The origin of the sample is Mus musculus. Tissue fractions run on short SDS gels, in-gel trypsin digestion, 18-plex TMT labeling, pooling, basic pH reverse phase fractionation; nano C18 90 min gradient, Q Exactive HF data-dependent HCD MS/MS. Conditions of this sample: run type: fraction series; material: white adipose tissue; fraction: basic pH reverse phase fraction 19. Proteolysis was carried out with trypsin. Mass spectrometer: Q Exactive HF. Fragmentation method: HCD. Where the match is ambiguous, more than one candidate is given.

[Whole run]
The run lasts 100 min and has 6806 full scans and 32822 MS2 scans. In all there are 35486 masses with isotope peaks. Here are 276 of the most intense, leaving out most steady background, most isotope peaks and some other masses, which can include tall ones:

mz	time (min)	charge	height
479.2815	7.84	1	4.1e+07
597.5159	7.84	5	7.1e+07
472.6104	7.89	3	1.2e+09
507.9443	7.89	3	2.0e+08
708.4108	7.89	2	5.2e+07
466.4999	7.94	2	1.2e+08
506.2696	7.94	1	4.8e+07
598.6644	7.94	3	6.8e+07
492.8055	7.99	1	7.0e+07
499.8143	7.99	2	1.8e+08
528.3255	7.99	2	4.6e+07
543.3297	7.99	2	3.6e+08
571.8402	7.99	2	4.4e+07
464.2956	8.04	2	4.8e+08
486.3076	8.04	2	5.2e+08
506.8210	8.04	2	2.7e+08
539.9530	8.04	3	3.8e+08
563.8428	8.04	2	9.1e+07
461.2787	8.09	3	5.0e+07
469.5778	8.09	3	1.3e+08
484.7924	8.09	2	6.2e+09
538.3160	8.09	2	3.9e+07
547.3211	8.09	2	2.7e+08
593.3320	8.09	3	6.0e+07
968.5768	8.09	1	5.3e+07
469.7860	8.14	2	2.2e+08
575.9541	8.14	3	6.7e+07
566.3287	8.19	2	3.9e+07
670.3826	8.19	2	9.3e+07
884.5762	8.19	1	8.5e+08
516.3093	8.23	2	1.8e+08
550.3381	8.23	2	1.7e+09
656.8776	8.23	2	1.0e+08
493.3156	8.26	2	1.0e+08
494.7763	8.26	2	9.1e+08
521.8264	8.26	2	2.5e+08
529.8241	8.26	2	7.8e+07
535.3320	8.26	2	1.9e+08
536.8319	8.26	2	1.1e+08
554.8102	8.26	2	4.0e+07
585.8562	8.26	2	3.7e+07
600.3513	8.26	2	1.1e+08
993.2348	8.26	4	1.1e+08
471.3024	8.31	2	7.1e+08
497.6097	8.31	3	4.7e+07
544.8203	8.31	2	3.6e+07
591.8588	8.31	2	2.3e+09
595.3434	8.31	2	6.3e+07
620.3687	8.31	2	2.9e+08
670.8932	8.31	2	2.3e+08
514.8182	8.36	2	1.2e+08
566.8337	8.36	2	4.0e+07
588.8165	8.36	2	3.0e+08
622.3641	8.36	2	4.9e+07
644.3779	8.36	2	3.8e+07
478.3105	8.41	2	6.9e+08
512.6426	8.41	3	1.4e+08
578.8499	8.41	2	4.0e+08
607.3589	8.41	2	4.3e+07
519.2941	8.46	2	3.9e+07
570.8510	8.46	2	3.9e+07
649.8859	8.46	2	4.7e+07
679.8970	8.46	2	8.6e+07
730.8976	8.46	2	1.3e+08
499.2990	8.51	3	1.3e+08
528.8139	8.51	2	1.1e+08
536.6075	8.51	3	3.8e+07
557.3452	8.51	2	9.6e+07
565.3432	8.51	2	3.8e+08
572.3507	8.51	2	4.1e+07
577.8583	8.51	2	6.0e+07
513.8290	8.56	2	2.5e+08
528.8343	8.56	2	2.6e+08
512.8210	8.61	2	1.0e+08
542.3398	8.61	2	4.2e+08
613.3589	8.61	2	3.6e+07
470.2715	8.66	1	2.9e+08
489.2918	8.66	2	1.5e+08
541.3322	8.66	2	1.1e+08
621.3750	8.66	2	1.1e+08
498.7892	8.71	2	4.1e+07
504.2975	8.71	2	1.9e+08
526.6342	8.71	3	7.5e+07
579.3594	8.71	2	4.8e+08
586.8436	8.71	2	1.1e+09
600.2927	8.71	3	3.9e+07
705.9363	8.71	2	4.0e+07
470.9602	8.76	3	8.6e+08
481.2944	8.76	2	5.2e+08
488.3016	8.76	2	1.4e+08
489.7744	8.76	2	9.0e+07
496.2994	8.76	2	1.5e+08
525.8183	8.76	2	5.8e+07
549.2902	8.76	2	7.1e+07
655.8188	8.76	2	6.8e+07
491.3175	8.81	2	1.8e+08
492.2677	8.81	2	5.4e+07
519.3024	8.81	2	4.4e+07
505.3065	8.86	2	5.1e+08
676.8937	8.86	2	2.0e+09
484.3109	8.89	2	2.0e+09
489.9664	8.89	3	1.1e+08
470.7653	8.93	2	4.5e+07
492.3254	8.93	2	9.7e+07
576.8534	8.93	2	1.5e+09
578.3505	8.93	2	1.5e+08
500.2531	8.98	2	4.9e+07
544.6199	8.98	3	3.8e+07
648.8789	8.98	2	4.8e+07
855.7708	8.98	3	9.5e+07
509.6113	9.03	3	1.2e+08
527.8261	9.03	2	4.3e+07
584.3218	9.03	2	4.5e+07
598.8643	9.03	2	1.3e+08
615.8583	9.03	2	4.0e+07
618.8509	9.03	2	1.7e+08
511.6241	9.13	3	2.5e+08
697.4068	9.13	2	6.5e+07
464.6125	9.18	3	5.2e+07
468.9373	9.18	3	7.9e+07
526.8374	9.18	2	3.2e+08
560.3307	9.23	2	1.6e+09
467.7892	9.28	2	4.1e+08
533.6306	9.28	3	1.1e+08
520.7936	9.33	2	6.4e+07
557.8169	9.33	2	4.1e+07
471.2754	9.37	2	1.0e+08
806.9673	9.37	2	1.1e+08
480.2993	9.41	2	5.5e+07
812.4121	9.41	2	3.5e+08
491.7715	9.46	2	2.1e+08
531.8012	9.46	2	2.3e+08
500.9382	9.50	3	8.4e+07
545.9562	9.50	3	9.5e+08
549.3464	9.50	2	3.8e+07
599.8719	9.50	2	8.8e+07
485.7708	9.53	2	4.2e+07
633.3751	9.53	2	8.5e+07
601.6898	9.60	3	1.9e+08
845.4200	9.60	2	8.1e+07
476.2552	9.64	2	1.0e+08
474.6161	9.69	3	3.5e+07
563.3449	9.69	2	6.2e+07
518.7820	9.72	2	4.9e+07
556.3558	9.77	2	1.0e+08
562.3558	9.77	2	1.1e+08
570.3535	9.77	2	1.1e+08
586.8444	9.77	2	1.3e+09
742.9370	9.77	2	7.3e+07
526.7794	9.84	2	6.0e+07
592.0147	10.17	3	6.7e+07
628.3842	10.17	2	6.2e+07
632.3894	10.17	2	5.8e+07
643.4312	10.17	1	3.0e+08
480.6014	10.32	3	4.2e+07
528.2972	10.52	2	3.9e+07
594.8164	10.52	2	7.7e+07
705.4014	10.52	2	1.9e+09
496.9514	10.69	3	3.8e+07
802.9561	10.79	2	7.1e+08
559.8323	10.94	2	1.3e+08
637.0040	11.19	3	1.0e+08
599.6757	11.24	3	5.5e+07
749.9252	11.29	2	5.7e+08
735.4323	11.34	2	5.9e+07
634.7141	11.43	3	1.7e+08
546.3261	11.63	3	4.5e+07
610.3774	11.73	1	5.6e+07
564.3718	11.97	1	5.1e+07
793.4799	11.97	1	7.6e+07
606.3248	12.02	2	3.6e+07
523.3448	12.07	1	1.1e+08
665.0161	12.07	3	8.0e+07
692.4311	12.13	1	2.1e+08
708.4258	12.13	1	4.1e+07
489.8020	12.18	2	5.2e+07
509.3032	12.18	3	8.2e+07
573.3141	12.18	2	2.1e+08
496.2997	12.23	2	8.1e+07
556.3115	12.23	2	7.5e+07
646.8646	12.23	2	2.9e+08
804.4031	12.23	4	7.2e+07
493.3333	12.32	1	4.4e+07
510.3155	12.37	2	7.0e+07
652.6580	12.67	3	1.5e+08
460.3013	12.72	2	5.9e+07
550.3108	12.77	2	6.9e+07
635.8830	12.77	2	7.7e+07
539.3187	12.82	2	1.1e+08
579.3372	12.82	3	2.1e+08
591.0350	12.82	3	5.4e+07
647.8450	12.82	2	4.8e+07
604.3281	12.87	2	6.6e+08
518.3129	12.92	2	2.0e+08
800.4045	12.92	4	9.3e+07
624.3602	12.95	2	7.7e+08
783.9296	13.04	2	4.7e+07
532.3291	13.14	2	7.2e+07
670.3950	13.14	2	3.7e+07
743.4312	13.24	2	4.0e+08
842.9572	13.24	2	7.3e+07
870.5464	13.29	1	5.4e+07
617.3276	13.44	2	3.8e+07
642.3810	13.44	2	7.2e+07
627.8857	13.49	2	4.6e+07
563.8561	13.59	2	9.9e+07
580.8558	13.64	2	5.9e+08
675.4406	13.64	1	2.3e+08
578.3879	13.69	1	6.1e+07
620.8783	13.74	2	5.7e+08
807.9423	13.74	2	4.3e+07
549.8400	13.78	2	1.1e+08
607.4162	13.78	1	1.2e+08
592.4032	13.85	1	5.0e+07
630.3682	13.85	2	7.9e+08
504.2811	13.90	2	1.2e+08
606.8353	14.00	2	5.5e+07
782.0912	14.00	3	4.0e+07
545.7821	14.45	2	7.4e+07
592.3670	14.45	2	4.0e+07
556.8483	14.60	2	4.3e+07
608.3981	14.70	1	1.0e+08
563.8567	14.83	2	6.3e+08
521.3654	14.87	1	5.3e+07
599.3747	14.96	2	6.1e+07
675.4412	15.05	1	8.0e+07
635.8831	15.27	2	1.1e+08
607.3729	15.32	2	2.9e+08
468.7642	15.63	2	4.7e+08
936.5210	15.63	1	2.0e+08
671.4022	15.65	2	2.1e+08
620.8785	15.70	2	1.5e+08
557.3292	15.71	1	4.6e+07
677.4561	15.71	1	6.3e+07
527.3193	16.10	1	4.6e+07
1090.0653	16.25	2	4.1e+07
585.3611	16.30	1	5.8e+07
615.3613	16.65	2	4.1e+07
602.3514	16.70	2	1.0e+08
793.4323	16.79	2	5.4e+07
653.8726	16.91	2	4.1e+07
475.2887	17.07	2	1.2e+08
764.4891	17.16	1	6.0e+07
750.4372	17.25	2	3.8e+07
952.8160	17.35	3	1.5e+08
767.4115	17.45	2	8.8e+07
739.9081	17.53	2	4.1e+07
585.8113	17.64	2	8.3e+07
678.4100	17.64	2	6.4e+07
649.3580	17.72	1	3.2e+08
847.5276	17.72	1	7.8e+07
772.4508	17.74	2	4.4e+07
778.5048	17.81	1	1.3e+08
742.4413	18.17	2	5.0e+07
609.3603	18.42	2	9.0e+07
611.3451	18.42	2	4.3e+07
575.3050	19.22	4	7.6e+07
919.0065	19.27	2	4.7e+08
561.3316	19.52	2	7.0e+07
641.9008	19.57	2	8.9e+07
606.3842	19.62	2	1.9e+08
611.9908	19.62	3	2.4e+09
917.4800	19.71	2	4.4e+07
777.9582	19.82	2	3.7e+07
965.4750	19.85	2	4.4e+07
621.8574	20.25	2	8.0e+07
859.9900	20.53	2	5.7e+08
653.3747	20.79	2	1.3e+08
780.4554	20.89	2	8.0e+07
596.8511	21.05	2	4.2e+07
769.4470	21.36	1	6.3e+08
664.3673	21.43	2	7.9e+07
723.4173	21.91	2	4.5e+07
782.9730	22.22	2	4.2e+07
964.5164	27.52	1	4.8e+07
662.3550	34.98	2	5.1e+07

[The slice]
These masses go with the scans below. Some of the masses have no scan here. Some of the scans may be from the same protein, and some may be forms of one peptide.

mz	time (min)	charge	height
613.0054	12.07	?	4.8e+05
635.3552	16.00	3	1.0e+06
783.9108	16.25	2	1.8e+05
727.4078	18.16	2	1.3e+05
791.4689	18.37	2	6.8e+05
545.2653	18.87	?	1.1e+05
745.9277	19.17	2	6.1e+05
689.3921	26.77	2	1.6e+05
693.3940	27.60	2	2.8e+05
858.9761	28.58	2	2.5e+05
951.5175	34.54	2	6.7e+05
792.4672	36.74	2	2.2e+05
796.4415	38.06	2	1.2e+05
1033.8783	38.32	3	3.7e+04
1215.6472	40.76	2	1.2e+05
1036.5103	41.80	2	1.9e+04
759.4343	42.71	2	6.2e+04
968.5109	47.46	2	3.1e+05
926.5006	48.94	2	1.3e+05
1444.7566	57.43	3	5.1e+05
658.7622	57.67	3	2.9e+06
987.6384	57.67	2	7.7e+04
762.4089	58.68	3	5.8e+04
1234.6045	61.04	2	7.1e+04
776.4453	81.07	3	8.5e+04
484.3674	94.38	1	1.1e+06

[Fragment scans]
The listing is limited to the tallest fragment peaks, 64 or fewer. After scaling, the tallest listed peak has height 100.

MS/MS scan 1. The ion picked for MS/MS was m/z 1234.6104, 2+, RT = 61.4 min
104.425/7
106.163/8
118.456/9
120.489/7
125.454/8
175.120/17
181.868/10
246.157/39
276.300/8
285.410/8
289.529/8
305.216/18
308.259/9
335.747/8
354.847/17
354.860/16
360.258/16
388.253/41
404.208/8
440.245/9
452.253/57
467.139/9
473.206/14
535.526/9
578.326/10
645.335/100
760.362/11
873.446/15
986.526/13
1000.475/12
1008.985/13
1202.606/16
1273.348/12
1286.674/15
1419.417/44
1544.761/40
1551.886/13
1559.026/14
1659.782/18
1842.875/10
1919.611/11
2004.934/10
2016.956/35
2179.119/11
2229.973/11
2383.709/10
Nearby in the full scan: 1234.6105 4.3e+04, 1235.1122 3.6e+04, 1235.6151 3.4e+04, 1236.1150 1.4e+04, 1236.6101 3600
Matched peaks:
- y1, 175.120
- y2, 246.157
- y6, 645.335
- y7, 760.362
- y8, 873.446
- y9, 986.526
- y12, 1286.674
- y14, 1544.761
- y15, 1659.782
- y18, 2016.956
- y18++, 1008.985
- b1, 452.253
- y18-NH3++, 1000.475
- p-CH4SO++, 1202.606
- int PPYD, 473.206
- cleaved tag, 305.216
Top candidate: [TMTpro]-M[Oxidation]PPYDEETQAIIDAAQEAR (firm)
Source protein: Glucosidase 2 subunit beta (Prkcsh, O08795)

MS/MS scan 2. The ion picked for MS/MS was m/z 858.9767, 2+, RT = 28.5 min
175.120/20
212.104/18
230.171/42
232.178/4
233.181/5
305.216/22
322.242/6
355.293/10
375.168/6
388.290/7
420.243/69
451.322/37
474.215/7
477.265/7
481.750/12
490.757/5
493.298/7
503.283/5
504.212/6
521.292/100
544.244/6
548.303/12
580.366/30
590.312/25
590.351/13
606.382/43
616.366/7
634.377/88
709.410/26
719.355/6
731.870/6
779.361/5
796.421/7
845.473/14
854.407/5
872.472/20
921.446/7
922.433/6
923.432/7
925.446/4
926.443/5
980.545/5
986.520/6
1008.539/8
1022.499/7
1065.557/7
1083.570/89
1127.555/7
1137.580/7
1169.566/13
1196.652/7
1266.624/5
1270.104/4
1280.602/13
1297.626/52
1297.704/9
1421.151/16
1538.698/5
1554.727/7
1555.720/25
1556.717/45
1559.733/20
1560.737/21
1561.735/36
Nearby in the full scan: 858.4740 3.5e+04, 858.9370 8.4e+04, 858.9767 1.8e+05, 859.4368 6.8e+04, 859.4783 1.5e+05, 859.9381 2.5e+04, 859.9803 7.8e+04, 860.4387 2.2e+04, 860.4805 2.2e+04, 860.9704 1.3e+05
Matched peaks:
- y1, 451.322
- y2, 580.366
- y3, 709.410
- y4, 872.472
- y5, 986.520
- y6, 1083.570
- y7, 1196.652
- y8, 1297.704
- b1, 420.243
- b2, 521.292
- b3, 634.377
- b5, 845.473
- b6, 1008.539
- b7, 1137.580
- b8, 1266.624
- y6-H2O, 1065.557
- y7-NH3++, 590.312
- b2-H2O, 503.283
- b3-H2O, 616.366
- a2, 493.298
- a3, 606.382
- a6, 980.545
- int PN, 212.104
- int PNY, 375.168
- int PNYE, 504.212
- cleaved tag, 305.216
Top candidate: [TMTpro]-DTLPNYEEK[TMTpro] (firm)
Source protein: Acireductone dioxygenase (Adi1, Q99JT9)

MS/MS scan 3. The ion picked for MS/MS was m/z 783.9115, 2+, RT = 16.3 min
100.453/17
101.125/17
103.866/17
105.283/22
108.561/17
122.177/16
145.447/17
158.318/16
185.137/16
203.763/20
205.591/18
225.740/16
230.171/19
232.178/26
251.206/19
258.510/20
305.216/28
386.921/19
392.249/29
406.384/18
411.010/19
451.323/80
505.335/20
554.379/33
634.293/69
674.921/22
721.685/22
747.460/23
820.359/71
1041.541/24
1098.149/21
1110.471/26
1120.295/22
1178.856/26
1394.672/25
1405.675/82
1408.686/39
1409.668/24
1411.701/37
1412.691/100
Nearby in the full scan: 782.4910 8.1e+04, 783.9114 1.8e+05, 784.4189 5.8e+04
Matched peaks:
- y8, 634.293
- y10, 820.359
- b1, 392.249
- b2, 505.335
- b4, 747.460
- cleaved tag, 305.216
Top candidate: [TMTpro]-SLLEGEGSSGGGGR (fair)
Source protein: Keratin, type I cytoskeletal 10 (KRT10, P13645, Homo sapiens) (or a close relative), a common contaminant, if the peptide is right

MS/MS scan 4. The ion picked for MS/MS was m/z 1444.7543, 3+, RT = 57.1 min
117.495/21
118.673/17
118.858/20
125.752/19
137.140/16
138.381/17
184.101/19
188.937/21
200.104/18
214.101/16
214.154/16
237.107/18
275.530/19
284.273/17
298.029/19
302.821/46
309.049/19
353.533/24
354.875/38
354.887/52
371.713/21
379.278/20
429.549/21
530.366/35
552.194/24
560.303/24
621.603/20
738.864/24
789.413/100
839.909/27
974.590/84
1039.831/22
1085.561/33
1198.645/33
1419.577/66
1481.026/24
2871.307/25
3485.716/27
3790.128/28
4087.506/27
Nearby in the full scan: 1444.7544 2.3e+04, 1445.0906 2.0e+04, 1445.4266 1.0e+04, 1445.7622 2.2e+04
Matched peaks:
- y6, 974.590
- b5, 789.413
- b8, 1085.561
- b9, 1198.645
Top candidate: [TMTpro]-GSPDQPQALPLPEQAQEQAQEQAQEQVQPK[TMTpro]PLES (tentative)
Source protein: Apolipoprotein A-IV (Apoa4, P06728), if the peptide is right

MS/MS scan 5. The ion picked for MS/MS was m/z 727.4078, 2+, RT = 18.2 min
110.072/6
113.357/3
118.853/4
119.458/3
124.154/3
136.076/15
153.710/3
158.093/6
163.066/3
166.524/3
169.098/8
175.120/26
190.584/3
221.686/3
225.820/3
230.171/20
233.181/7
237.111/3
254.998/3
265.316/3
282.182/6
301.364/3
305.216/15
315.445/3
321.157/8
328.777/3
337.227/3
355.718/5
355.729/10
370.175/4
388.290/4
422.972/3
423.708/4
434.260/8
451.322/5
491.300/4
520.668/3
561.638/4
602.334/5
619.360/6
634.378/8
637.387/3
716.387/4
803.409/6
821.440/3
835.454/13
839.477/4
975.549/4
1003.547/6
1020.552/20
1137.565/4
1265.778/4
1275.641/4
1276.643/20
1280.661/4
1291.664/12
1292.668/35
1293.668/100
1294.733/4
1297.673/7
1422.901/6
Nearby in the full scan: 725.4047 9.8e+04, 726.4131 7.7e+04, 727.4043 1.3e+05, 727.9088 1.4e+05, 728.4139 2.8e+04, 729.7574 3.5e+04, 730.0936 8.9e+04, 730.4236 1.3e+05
Matched peaks:
- y1, 175.120
- y5, 619.360
- y9, 1020.552
- b1, 434.260
- b3, 634.378
- b5, 835.454
- b7, 1003.547
- y1-NH3, 158.093
- y2-NH3, 321.157
- y5-NH3, 602.334
- y7-NH3, 803.409
- a7, 975.549
- int PAI, 282.182
- int NSPA, 370.175
- immonium Y, 136.076
- cleaved tag, 305.216
Top candidate: [TMTpro]-ETVNSPAIYR (fair)
Source protein: Probable U3 small nucleolar RNA-associated protein 11 (Utp11, Q9CZJ1), if the peptide is right

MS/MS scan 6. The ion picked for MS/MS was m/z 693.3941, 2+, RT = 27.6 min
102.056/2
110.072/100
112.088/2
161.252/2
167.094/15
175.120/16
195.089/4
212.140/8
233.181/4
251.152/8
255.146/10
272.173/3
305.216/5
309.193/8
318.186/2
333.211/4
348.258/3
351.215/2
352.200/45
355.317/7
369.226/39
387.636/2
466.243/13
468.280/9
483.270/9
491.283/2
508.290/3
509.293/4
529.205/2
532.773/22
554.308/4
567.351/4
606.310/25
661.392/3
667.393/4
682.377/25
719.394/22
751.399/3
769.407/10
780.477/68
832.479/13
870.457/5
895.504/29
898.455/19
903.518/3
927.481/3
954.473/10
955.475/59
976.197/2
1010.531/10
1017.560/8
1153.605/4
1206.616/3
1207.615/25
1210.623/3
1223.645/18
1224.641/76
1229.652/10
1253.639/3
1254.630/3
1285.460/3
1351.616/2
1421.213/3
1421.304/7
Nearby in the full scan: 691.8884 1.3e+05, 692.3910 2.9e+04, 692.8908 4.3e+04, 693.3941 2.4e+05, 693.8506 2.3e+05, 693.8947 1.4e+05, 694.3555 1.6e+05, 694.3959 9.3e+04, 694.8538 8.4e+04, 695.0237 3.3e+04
Matched peaks:
- y1, 175.120
- y2, 272.173
- y3, 369.226
- y4, 483.270
- y5, 554.308
- y6, 667.393
- y7, 780.477
- y8, 895.504
- y9, 1010.531
- b2, 491.283
- b3, 606.310
- b4, 719.394
- b5, 832.479
- b6, 903.518
- b7, 1017.560
- y2-NH3, 255.146
- y3-H2O, 351.215
- y3-NH3, 352.200
- y4-NH3, 466.243
- a1, 348.258
- immonium R-NH3, 112.088
- cleaved tag, 305.216
Top candidate: [TMTpro]-ADDILANPPR (firm)
Source protein: Collagen alpha-1(XVIII) chain (Col18a1, P39061)

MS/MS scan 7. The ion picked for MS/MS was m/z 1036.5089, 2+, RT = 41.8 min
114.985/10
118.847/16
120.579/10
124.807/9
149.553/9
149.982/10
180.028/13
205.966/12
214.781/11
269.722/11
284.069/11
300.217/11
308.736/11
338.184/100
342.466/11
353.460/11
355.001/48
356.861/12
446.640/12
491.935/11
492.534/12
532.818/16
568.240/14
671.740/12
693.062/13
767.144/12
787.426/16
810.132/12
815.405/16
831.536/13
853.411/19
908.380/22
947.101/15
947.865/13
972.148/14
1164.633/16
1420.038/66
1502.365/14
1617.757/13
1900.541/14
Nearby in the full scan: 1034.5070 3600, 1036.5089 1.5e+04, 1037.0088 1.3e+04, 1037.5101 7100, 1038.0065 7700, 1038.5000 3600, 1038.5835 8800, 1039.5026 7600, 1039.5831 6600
Matched peaks:
- y2, 338.184
- y4, 568.240
- y7, 908.380
- b5, 853.411
- b8, 1164.633
Top candidate: [TMTpro]-SSEMNVLVPQDDDYR (good)
Source protein: Adenylyl cyclase-associated protein 2 (Cap2, Q9CYT6)

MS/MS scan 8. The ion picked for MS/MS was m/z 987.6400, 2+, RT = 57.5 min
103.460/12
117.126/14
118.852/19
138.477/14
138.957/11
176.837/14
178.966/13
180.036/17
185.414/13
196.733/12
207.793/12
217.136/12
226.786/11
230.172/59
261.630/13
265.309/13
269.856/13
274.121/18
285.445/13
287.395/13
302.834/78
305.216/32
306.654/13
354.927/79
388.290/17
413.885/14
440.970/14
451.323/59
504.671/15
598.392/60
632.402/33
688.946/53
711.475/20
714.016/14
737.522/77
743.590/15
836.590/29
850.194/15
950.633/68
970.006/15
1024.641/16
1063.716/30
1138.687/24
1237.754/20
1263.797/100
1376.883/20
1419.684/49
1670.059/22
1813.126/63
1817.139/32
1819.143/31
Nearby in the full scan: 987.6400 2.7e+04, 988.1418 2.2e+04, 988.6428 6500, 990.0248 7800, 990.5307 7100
Matched peaks:
- y1, 451.323
- y2, 598.392
- y3, 711.475
- y6, 1024.641
- y7, 1138.687
- y8, 1237.754
- b1, 737.522
- b2, 836.590
- b3, 950.633
- b4, 1063.716
- b6, 1263.797
- b6++, 632.402
- b7, 1376.883
- b7++, 688.946
- cleaved tag, 305.216
Top candidate: [TMTpro]-K[TMTpro]VNLAELFK[TMTpro] (firm)
Source protein: Peroxiredoxin-5, mitochondrial (Prdx5, P99029)

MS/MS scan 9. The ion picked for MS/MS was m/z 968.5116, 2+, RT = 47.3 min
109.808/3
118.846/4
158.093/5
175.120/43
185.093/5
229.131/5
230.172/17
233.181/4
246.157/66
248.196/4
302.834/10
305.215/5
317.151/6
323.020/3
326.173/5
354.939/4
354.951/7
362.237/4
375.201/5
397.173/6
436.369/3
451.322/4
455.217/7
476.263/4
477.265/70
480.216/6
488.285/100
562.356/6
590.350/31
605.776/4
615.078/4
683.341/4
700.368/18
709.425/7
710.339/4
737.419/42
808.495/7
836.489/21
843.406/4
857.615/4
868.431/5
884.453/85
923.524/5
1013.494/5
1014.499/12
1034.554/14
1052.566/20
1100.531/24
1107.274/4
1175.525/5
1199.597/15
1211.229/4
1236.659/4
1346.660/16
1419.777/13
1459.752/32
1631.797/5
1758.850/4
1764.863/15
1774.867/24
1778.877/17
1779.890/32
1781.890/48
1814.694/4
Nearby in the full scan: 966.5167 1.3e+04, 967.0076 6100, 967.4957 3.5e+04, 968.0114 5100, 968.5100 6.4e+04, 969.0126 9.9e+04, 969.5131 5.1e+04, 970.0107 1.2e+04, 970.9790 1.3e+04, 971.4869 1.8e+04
Matched peaks:
- y1, 175.120
- y2, 246.157
- y3, 375.201
- y4, 488.285
- y6, 700.368
- y8, 884.453
- y9, 1013.494
- y10, 1100.531
- y11, 1199.597
- y12, 1346.660
- y13, 1459.752
- b1, 362.237
- b2, 477.265
- b3, 590.350
- b4, 737.419
- b5, 836.489
- b6, 923.524
- b7, 1052.566
- b9, 1236.659
- y1-NH3, 158.093
- y2-NH3, 229.131
- y6-NH3, 683.341
- b7-H2O, 1034.554
- a3, 562.356
- a4, 709.425
- a5, 808.495
- int PS, 185.093
- int PDL, 326.173
- int PSPD, 397.173
- int PDLE, 455.217
- cleaved tag, 305.215
Top candidate: [TMTpro]-GDIFVSEPSPDLEAR (firm)
Source protein: Tectonin beta-propeller repeat-containing protein 1 (Tecpr1, Q80VP0)

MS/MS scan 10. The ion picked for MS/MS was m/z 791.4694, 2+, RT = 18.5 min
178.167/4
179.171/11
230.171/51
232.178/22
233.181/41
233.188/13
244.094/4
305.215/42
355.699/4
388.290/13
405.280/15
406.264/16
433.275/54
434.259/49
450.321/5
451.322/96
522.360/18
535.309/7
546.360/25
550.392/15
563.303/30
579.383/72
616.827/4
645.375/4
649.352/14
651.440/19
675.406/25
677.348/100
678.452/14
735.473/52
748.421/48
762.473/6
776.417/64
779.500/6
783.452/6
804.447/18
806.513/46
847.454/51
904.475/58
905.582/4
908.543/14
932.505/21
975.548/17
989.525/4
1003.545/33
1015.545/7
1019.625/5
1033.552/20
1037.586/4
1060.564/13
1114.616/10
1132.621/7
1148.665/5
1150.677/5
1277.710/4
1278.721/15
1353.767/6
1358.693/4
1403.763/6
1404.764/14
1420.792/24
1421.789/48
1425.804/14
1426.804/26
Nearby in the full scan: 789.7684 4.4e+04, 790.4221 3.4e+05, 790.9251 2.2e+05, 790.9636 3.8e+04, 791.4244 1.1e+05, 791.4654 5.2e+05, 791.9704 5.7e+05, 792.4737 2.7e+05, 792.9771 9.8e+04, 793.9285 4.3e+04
Matched peaks:
- y1, 451.322
- y2, 522.360
- y3, 579.383
- y4, 678.452
- y5, 735.473
- y6, 806.513
- y7, 905.582
- y8, 1019.625
- y9, 1148.665
- b1, 434.259
- b2, 563.303
- b3, 677.348
- b4, 776.417
- b5, 847.454
- b6, 904.475
- b7, 1003.545
- b8, 1060.564
- a1, 406.264
- a2, 535.309
- a3, 649.352
- a4, 748.421
- a7, 975.548
- int EN, 244.094
- cleaved tag, 305.215
Top candidate: [TMTpro]-EENVAGVGAK[TMTpro] (good)
Source protein: Collagen alpha-1(XVIII) chain (Col18a1, P39061)
Probably co-isolated: [TMTpro]-QIEEQTVK[TMTpro] [z=2] - b2 546.360, y2 550.392, y3 651.440, b3 675.406, y4 779.500, b4 804.447, y5 908.543, b5 932.505, b6 1033.552, y6 1037.586, b7 1132.621, y7 1150.677

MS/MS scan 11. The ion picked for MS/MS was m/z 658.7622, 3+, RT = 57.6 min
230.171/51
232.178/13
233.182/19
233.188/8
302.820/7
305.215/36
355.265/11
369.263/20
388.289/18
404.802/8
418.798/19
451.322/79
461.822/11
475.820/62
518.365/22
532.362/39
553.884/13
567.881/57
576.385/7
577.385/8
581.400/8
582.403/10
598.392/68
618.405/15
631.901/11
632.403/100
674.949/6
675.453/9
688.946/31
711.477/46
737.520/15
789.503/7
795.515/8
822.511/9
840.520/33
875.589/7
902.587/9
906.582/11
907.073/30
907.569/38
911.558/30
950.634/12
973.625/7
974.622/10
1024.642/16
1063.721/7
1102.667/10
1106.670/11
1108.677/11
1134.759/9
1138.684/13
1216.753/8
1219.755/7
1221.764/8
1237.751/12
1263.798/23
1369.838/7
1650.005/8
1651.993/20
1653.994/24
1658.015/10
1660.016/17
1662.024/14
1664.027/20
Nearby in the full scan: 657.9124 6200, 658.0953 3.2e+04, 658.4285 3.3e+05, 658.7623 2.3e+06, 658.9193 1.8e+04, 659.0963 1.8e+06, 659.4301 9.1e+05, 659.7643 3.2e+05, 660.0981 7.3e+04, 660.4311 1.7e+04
The same neutral mass as scan 8, at another charge and at about the same time. Recurring here: scan 8's b6++, b7++, y1, y2, y3, y6, y7 and y8.
Matched peaks:
- y1, 451.322
- y2, 598.392
- y3, 711.477
- y4, 840.520
- y5, 911.558
- y6, 1024.642
- y7, 1138.684
- y8, 1237.751
- b1, 737.520
- b1++, 369.263
- b2++, 418.798
- b3, 950.634
- b3++, 475.820
- b4, 1063.721
- b4++, 532.362
- b5, 1134.759
- b5++, 567.881
- b6, 1263.798
- b6++, 632.403
- b7++, 688.946
- y4-H2O, 822.511
- cleaved tag, 305.215
Top candidate: [TMTpro]-K[TMTpro]VNLAELFK[TMTpro] (firm)
Source protein: Peroxiredoxin-5, mitochondrial (Prdx5, P99029)

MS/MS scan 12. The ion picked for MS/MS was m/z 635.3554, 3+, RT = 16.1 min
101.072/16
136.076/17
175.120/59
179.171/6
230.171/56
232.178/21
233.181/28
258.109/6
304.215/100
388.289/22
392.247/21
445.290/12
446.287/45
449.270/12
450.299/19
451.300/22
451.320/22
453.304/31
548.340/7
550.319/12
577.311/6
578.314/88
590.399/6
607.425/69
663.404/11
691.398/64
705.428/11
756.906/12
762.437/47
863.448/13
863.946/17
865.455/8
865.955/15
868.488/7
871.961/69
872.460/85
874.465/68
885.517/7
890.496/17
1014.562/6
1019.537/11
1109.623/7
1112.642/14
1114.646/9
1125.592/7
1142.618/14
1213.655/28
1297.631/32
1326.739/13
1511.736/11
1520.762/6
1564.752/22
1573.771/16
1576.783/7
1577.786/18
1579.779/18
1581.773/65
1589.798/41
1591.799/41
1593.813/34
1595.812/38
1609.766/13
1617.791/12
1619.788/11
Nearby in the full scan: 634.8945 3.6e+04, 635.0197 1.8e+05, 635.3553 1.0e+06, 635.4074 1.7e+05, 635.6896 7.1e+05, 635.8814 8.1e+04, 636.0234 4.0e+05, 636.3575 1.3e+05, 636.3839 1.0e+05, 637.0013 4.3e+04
Matched peaks:
- y1, 175.120
- y2, 607.425
- y2++, 304.215
- y4, 885.517
- y5, 1014.562
- y6, 1142.618
- y7, 1213.655
- y8, 1326.739
- y10++, 756.906
- b1, 392.247
- b2, 449.270
- b3, 578.314
- b4, 691.398
- b5, 762.437
- b6, 890.496
- b7, 1019.537
- b9, 1297.631
- y2-NH3, 590.399
- y3-NH3, 705.428
- y4-NH3, 868.488
- y6-NH3, 1125.592
- a3, 550.319
- a4, 663.404
- int QE, 258.109
- int DK[TMTpro], 548.340
- immonium Q, 101.072
- immonium Y, 136.076
Top candidate: [TMTpro]-SGELAQEYDK[TMTpro]R (firm)
Source protein: Structural maintenance of chromosomes protein 1A (Smc1a, Q9CU62)

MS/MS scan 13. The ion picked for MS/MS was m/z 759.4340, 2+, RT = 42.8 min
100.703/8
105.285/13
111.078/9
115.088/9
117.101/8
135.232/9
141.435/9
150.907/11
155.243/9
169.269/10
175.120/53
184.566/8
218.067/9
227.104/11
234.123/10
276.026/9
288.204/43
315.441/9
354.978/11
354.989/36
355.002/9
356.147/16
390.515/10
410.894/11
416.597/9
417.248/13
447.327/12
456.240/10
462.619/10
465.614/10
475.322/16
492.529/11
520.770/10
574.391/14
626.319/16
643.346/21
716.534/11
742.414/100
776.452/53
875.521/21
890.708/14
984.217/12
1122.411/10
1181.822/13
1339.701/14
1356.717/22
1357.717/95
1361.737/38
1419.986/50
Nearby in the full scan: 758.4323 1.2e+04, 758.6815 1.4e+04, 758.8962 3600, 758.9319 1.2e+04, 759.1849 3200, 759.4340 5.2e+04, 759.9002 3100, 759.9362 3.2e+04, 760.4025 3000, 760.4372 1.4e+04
Matched peaks:
- y1, 175.120
- y2, 288.204
- y3, 417.248
- y5, 643.346
- y6, 742.414
- b2, 475.322
- b3, 574.391
- b5, 776.452
- b6, 875.521
- y5-NH3, 626.319
- a2, 447.327
- int PEE, 356.147
Top candidate: [TMTpro]-GLVSDVPEELR (firm)
Source protein: Prominin-2 (Prom2, Q3UUY6)

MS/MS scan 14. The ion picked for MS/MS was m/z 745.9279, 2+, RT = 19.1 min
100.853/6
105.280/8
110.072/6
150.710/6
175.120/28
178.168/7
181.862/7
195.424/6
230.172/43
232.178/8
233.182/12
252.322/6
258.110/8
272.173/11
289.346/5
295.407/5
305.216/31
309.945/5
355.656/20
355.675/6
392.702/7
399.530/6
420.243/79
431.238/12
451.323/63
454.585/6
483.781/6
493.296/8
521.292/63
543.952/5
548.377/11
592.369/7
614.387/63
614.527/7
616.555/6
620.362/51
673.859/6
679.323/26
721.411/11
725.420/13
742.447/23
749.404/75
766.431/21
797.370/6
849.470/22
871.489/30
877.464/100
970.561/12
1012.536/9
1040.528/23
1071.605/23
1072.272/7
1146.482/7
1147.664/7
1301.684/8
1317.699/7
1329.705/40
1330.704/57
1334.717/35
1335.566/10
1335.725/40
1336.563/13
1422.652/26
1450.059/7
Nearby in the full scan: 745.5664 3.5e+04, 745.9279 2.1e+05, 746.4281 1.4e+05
Matched peaks:
- y1, 451.323
- y2, 614.387
- y3, 742.447
- y4, 871.489
- y5, 970.561
- y6, 1071.605
- b1, 420.243
- b2, 521.292
- b3, 620.362
- b4, 749.404
- b5, 877.464
- b6, 1040.528
- y3-NH3, 725.420
- a2, 493.296
- a3, 592.369
- a4, 721.411
- a5, 849.470
- a6, 1012.536
- int EQ, 258.110
- cleaved tag, 305.216
Top candidate: [TMTpro]-DTVEQYK[TMTpro] (firm)
Source protein: Unconventional myosin-Id (Myo1d, Q5SYD0)

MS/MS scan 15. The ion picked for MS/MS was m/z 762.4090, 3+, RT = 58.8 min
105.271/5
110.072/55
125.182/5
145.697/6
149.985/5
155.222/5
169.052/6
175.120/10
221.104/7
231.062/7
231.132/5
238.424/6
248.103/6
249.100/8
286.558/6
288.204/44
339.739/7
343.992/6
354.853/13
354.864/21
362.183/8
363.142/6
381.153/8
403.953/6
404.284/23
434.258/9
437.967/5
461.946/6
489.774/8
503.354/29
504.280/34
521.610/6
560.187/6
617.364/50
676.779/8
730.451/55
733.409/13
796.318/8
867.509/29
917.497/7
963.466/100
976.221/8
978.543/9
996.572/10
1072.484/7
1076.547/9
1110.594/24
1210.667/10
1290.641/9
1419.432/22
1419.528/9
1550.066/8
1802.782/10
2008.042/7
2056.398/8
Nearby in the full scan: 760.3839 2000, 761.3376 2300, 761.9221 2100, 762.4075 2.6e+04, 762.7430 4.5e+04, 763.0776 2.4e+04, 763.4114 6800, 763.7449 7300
Matched peaks:
- y1, 175.120
- y2, 288.204
- y4, 504.280
- y5, 617.364
- y6, 730.451
- y7, 867.509
- y7++, 434.258
- y9, 1110.594
- b1, 404.284
- b2, 503.354
- b4, 733.409
- b6, 963.466
- b7, 1076.547
- b9, 1290.641
- y8-NH3, 978.543
- y8-NH3++, 489.774
- int DD, 231.062
- int DQH, 381.153
- immonium H, 110.072
Top candidate: [TMTpro]-VVDDDDLVDQHLISELR (firm)
Source protein: Coiled-coil domain-containing protein 80 (Ccdc80, Q8R2G6)

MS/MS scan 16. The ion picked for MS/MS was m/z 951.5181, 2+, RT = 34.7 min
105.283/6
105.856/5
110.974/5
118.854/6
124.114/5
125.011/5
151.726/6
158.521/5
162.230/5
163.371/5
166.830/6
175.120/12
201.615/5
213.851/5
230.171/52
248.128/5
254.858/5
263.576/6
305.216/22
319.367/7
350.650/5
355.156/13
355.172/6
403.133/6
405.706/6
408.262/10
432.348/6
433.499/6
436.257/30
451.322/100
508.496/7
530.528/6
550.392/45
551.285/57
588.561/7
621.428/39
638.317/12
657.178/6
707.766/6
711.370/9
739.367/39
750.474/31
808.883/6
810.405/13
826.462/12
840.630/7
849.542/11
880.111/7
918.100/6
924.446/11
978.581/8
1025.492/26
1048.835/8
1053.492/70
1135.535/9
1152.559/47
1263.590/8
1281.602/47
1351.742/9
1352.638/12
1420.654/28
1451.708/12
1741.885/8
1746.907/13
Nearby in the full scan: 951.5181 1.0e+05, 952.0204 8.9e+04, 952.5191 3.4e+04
Matched peaks:
- y1, 451.322
- y2, 550.392
- y3, 621.428
- y4, 750.474
- y5, 849.542
- y6, 978.581
- y10, 1351.742
- b1, 436.257
- b2, 551.285
- b3, 638.317
- b4, 739.367
- b5, 810.405
- b6, 924.446
- b7, 1053.492
- b8, 1152.559
- b9, 1281.602
- b10, 1352.638
- b11, 1451.708
- b8-NH3, 1135.535
- b9-H2O, 1263.590
- a1, 408.262
- a4, 711.370
- a7, 1025.492
- cleaved tag, 305.216
Top candidate: [TMTpro]-MDSTANEVEAVK[TMTpro] (firm)
Source protein: Protein disulfide-isomerase (P4hb, P09103)

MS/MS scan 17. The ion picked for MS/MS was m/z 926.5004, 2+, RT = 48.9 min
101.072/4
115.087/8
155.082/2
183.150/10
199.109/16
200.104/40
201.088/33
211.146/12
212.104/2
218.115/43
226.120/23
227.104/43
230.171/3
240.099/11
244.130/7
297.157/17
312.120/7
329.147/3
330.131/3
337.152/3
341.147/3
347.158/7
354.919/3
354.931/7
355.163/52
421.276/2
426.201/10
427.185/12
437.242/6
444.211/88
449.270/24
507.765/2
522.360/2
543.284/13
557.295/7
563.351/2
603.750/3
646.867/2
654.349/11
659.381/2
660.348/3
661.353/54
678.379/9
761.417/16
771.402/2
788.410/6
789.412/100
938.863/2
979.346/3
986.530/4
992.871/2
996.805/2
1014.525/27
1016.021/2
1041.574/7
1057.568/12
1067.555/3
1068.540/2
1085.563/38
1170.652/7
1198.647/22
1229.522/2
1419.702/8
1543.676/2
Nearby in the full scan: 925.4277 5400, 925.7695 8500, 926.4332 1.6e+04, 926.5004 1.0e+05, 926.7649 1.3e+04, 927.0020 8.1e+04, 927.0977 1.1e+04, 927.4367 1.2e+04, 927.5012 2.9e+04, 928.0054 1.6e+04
Matched peaks:
- y2, 218.115
- y3, 347.158
- y4, 444.211
- y5, 557.295
- y6, 654.349
- b2, 449.270
- b4, 661.353
- b5, 789.412
- b7, 1014.525
- b8, 1085.563
- b9, 1198.647
- y2-H2O, 200.104
- y2-NH3, 201.088
- y3-H2O, 329.147
- y3-NH3, 330.131
- y4-H2O, 426.201
- y4-NH3, 427.185
- b5-H2O, 771.402
- b8-H2O, 1067.555
- b8-NH3, 1068.540
- a2, 421.276
- a5, 761.417
- a7, 986.530
- a8, 1057.568
- a9, 1170.652
- int LP-CO, 183.150
- int PE-CO, 199.109
- int LP, 211.146
- int QP, 226.120
- int PE, 227.104
- int PQA, 297.157
- int PEQ-H2O, 337.152
- int PDQ, 341.147
- int PEQ, 355.163
- int PLPE, 437.242
- immonium Q, 101.072
Top candidate: [TMTpro]-GSPDQPQALPLPEQA (firm)
Source protein: Apolipoprotein A-IV (Apoa4, P06728)

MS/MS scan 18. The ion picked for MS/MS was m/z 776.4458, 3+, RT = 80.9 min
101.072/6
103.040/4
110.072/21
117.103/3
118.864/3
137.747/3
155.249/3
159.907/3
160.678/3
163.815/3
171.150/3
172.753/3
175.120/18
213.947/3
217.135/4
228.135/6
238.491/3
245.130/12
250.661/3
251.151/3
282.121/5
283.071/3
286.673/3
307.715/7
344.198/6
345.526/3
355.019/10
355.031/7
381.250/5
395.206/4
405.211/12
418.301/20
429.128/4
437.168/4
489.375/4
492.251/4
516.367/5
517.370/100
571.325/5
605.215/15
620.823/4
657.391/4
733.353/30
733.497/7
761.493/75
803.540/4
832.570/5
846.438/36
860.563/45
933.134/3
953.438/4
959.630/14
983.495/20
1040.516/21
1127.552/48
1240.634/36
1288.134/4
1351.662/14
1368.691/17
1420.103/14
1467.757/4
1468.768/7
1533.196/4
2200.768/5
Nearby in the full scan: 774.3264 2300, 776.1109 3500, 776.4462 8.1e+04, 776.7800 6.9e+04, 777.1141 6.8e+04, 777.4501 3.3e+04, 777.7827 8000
Matched peaks:
- y1, 175.120
- y3, 405.211
- y6, 733.353
- y7, 846.438
- y8, 983.495
- y8++, 492.251
- y9, 1040.516
- y10, 1127.552
- y11, 1240.634
- y11++, 620.823
- y12, 1368.691
- y13, 1467.757
- b1, 418.301
- b2, 517.370
- b4, 761.493
- b5, 860.563
- b6, 959.630
- y12-NH3, 1351.662
- a2, 489.375
- a4, 733.497
- a5, 832.570
- int PF-CO, 217.135
- int VQ, 228.135
- int PF, 245.130
- int HL, 251.151
- int SGH, 282.121
- int VPF, 344.198
- int LSGH, 395.206
- int PFVVQ, 571.325
- immonium Q, 101.072
- immonium H, 110.072
- y13 iso1, 1468.768
Top candidate: [TMTpro]-LVPFVVQLSGHLAQETER (firm)
Source protein: Apolipoprotein A-IV (Apoa4, P06728)

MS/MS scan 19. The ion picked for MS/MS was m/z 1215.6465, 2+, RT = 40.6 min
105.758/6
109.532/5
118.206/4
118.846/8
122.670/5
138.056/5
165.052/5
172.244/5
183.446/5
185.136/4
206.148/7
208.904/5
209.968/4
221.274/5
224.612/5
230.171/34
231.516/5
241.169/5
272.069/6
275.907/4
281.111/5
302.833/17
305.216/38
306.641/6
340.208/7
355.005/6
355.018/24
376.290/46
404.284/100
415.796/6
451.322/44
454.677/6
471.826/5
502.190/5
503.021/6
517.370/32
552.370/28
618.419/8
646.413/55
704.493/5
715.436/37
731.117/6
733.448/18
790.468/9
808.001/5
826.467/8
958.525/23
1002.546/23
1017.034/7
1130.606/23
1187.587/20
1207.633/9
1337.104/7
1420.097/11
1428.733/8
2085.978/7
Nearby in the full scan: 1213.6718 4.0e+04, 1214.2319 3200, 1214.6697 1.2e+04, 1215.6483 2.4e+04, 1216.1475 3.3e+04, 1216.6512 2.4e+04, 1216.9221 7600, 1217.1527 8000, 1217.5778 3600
Matched peaks:
- y1, 451.322
- y2, 552.370
- y3, 715.436
- y5, 958.525
- y7, 1187.587
- y9, 1428.733
- b1, 404.284
- b2, 517.370
- b3, 646.413
- b4, 733.448
- b5, 790.468
- b7, 1002.546
- b8, 1130.606
- y4-H2O, 826.467
- a1, 376.290
- a3, 618.419
- cleaved tag, 305.216
Top candidate: [TMTpro]-VIESGPDQLNDNEYTK[TMTpro] (firm)
Source protein: [Pyruvate dehydrogenase [acetyl-transferring]]-phosphatase 1, mitochondrial (Pdp1, Q3UV70)

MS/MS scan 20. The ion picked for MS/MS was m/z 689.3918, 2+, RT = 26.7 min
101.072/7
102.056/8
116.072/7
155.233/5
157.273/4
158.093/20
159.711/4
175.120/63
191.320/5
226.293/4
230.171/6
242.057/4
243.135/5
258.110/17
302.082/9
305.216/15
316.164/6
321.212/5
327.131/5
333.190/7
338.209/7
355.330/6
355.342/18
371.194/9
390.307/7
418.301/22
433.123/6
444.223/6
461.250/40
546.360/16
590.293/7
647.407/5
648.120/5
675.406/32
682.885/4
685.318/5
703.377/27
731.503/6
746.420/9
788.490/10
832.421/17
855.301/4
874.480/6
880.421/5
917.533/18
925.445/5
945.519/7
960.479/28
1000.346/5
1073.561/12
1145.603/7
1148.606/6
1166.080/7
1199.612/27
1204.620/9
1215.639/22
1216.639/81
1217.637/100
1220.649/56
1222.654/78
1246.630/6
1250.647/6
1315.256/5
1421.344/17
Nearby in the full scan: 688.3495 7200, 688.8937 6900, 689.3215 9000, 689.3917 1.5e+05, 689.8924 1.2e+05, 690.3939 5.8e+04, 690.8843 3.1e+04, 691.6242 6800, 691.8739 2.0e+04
Matched peaks:
- y1, 175.120
- y3, 333.190
- y4, 461.250
- y5, 590.293
- y6, 703.377
- y7, 832.421
- y8, 960.479
- b1, 418.301
- b2, 546.360
- b3, 675.406
- b4, 788.490
- b5, 917.533
- y1-NH3, 158.093
- y3-NH3, 316.164
- y4-NH3, 444.223
- a1, 390.307
- a3, 647.407
- int QEL, 371.194
- immonium Q, 101.072
- immonium E, 102.056
- cleaved tag, 305.216
Top candidate: [TMTpro]-IQELEQSAR (firm)
Source protein: Vesicle transport protein SEC20 (Bnip1, Q6QD59)

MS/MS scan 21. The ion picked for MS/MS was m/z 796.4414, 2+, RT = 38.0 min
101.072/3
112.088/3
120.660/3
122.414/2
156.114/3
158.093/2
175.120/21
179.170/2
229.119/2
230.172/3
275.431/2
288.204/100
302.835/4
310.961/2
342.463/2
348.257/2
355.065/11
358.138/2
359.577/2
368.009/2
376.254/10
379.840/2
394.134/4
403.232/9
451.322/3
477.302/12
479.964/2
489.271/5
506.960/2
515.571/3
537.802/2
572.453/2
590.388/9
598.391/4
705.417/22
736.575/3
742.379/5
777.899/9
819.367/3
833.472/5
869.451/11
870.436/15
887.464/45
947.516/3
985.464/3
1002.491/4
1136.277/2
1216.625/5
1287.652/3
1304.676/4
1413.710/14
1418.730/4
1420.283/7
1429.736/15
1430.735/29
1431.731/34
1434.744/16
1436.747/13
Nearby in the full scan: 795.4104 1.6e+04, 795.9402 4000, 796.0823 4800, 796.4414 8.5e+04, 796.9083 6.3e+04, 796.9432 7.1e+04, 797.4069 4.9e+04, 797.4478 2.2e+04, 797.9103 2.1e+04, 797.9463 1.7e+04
Matched peaks:
- y1, 175.120
- y2, 288.204
- y3, 403.232
- y7, 887.464
- y8, 1002.491
- y10, 1216.625
- b1, 376.254
- b2, 477.302
- b3, 590.388
- b4, 705.417
- b5, 833.472
- b6, 947.516
- b9, 1304.676
- y1-NH3, 158.093
- y6-NH3, 742.379
- y7-H2O, 869.451
- y7-NH3, 870.436
- y8-NH3, 985.464
- b9-NH3, 1287.652
- a1, 348.257
- int ID, 229.119
- int DQN, 358.138
- immonium Q, 101.072
- immonium R-NH3, 112.088
Top candidate: [TMTpro]-ATIDQNLEDLR (firm)
Source protein: Apolipoprotein A-IV (Apoa4, P06728)

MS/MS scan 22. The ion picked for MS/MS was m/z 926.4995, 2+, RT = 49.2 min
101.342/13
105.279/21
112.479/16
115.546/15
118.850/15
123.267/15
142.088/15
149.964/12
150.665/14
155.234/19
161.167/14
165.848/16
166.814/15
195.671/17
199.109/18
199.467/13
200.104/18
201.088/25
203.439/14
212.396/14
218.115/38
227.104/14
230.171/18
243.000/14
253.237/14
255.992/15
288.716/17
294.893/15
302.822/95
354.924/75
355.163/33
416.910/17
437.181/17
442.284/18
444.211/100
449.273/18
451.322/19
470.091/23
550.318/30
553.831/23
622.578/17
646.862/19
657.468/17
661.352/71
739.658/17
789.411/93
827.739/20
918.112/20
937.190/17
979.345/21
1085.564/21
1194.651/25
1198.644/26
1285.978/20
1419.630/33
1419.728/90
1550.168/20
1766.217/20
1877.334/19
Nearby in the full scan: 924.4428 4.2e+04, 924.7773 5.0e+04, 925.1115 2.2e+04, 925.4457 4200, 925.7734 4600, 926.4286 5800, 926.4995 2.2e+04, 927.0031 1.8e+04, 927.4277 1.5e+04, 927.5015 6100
Same precursor as scan 17 and at about the same time. The peaks in common include that scan's b2, b4, b5, b8, b9, y2 and y4.
Matched peaks:
- y2, 218.115
- y4, 444.211
- b2, 449.273
- b4, 661.352
- b5, 789.411
- b8, 1085.564
- b9, 1198.644
- y2-H2O, 200.104
- y2-NH3, 201.088
- int PEQ, 355.163
Top candidate: [TMTpro]-GSPDQPQALPLPEQA (firm)
Source protein: Apolipoprotein A-IV (Apoa4, P06728)

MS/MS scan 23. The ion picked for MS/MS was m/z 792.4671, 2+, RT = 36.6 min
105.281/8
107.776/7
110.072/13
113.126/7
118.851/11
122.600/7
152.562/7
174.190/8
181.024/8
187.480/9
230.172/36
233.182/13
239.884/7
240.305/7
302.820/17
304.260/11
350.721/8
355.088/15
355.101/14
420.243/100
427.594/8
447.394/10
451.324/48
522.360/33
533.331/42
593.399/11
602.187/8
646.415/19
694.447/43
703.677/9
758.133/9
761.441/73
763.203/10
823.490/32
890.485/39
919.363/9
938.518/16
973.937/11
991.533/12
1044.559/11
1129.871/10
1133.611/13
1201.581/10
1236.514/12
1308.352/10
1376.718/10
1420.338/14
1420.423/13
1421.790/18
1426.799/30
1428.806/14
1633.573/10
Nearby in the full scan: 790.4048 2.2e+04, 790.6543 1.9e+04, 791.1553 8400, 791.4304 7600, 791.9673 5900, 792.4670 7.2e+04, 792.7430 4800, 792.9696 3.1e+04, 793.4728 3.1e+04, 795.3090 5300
Matched peaks:
- y1, 451.324
- y2, 522.360
- y3, 593.399
- y4, 694.447
- y5, 823.490
- y6, 938.518
- b1, 420.243
- b2, 533.331
- b3, 646.415
- b4, 761.441
- b5, 890.485
- b6, 991.533
- b8, 1133.611
- b7-H2O, 1044.559
Top candidate: [TMTpro]-DILDETAAK[TMTpro] (firm)
Source protein: Immunity-related GTPase family M protein 2 (Irgm2, A0A140LIF8)

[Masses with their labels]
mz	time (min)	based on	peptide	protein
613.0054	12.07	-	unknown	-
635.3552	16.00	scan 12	[TMTpro]-SGELAQEYDK[TMTpro]R	Smc1a
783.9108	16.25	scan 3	[TMTpro]-SLLEGEGSSGGGGR (uncertain)	KRT10 of Homo sapiens (or a close relative), a contaminant, if the peptide is right
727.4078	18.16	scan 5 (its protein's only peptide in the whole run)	[TMTpro]-ETVNSPAIYR (uncertain)	Utp11, if the peptide is right (rests on one peptide)
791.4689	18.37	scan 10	[TMTpro]-EENVAGVGAK[TMTpro]	Col18a1
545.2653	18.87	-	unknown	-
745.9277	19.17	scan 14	[TMTpro]-DTVEQYK[TMTpro]	Myo1d
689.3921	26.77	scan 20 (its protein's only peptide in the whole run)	[TMTpro]-IQELEQSAR	Bnip1 (rests on one peptide)
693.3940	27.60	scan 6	[TMTpro]-ADDILANPPR	Col18a1
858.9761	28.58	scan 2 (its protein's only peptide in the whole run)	[TMTpro]-DTLPNYEEK[TMTpro]	Adi1 (rests on one peptide)
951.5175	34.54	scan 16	[TMTpro]-MDSTANEVEAVK[TMTpro]	P4hb
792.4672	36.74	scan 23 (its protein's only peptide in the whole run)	[TMTpro]-DILDETAAK[TMTpro]	Irgm2 (rests on one peptide)
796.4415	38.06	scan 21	[TMTpro]-ATIDQNLEDLR	Apoa4
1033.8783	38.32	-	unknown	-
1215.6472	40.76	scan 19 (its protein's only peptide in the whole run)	[TMTpro]-VIESGPDQLNDNEYTK[TMTpro]	Pdp1 (rests on one peptide)
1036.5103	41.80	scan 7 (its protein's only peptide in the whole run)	[TMTpro]-SSEMNVLVPQDDDYR	Cap2 (rests on one peptide)
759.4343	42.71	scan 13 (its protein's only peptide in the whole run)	[TMTpro]-GLVSDVPEELR	Prom2 (rests on one peptide)
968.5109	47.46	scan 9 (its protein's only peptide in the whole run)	[TMTpro]-GDIFVSEPSPDLEAR	Tecpr1 (rests on one peptide)
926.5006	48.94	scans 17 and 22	[TMTpro]-GSPDQPQALPLPEQA	Apoa4
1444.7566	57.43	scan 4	[TMTpro]-GSPDQPQALPLPEQAQEQAQEQAQEQVQPK[TMTpro]PLES (uncertain)	Apoa4, if the peptide is right
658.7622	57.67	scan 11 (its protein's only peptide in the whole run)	[TMTpro]-K[TMTpro]VNLAELFK[TMTpro]	Prdx5 (rests on one peptide)
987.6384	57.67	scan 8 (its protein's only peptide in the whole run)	[TMTpro]-K[TMTpro]VNLAELFK[TMTpro]	Prdx5 (rests on one peptide)
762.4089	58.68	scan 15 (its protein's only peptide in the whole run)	[TMTpro]-VVDDDDLVDQHLISELR	Ccdc80 (rests on one peptide)
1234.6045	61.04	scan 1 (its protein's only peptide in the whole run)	[TMTpro]-M[Oxidation]PPYDEETQAIIDAAQEAR	Prkcsh (rests on one peptide)
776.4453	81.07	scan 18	[TMTpro]-LVPFVVQLSGHLAQETER	Apoa4
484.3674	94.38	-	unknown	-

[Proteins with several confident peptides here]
- Scans 6 and 10: 2 peptides of Collagen alpha-1(XVIII) chain (Col18a1, P39061). These scans cover residues 128-137 and 1551-1560 of its 1774 residues.
- Scans 17, 18, 21 and 22: 3 peptides of Apolipoprotein A-IV (Apoa4, P06728). These scans cover residues 80-97, 210-220 and 362-376 of its 395 residues. Scan 4 may belong here too.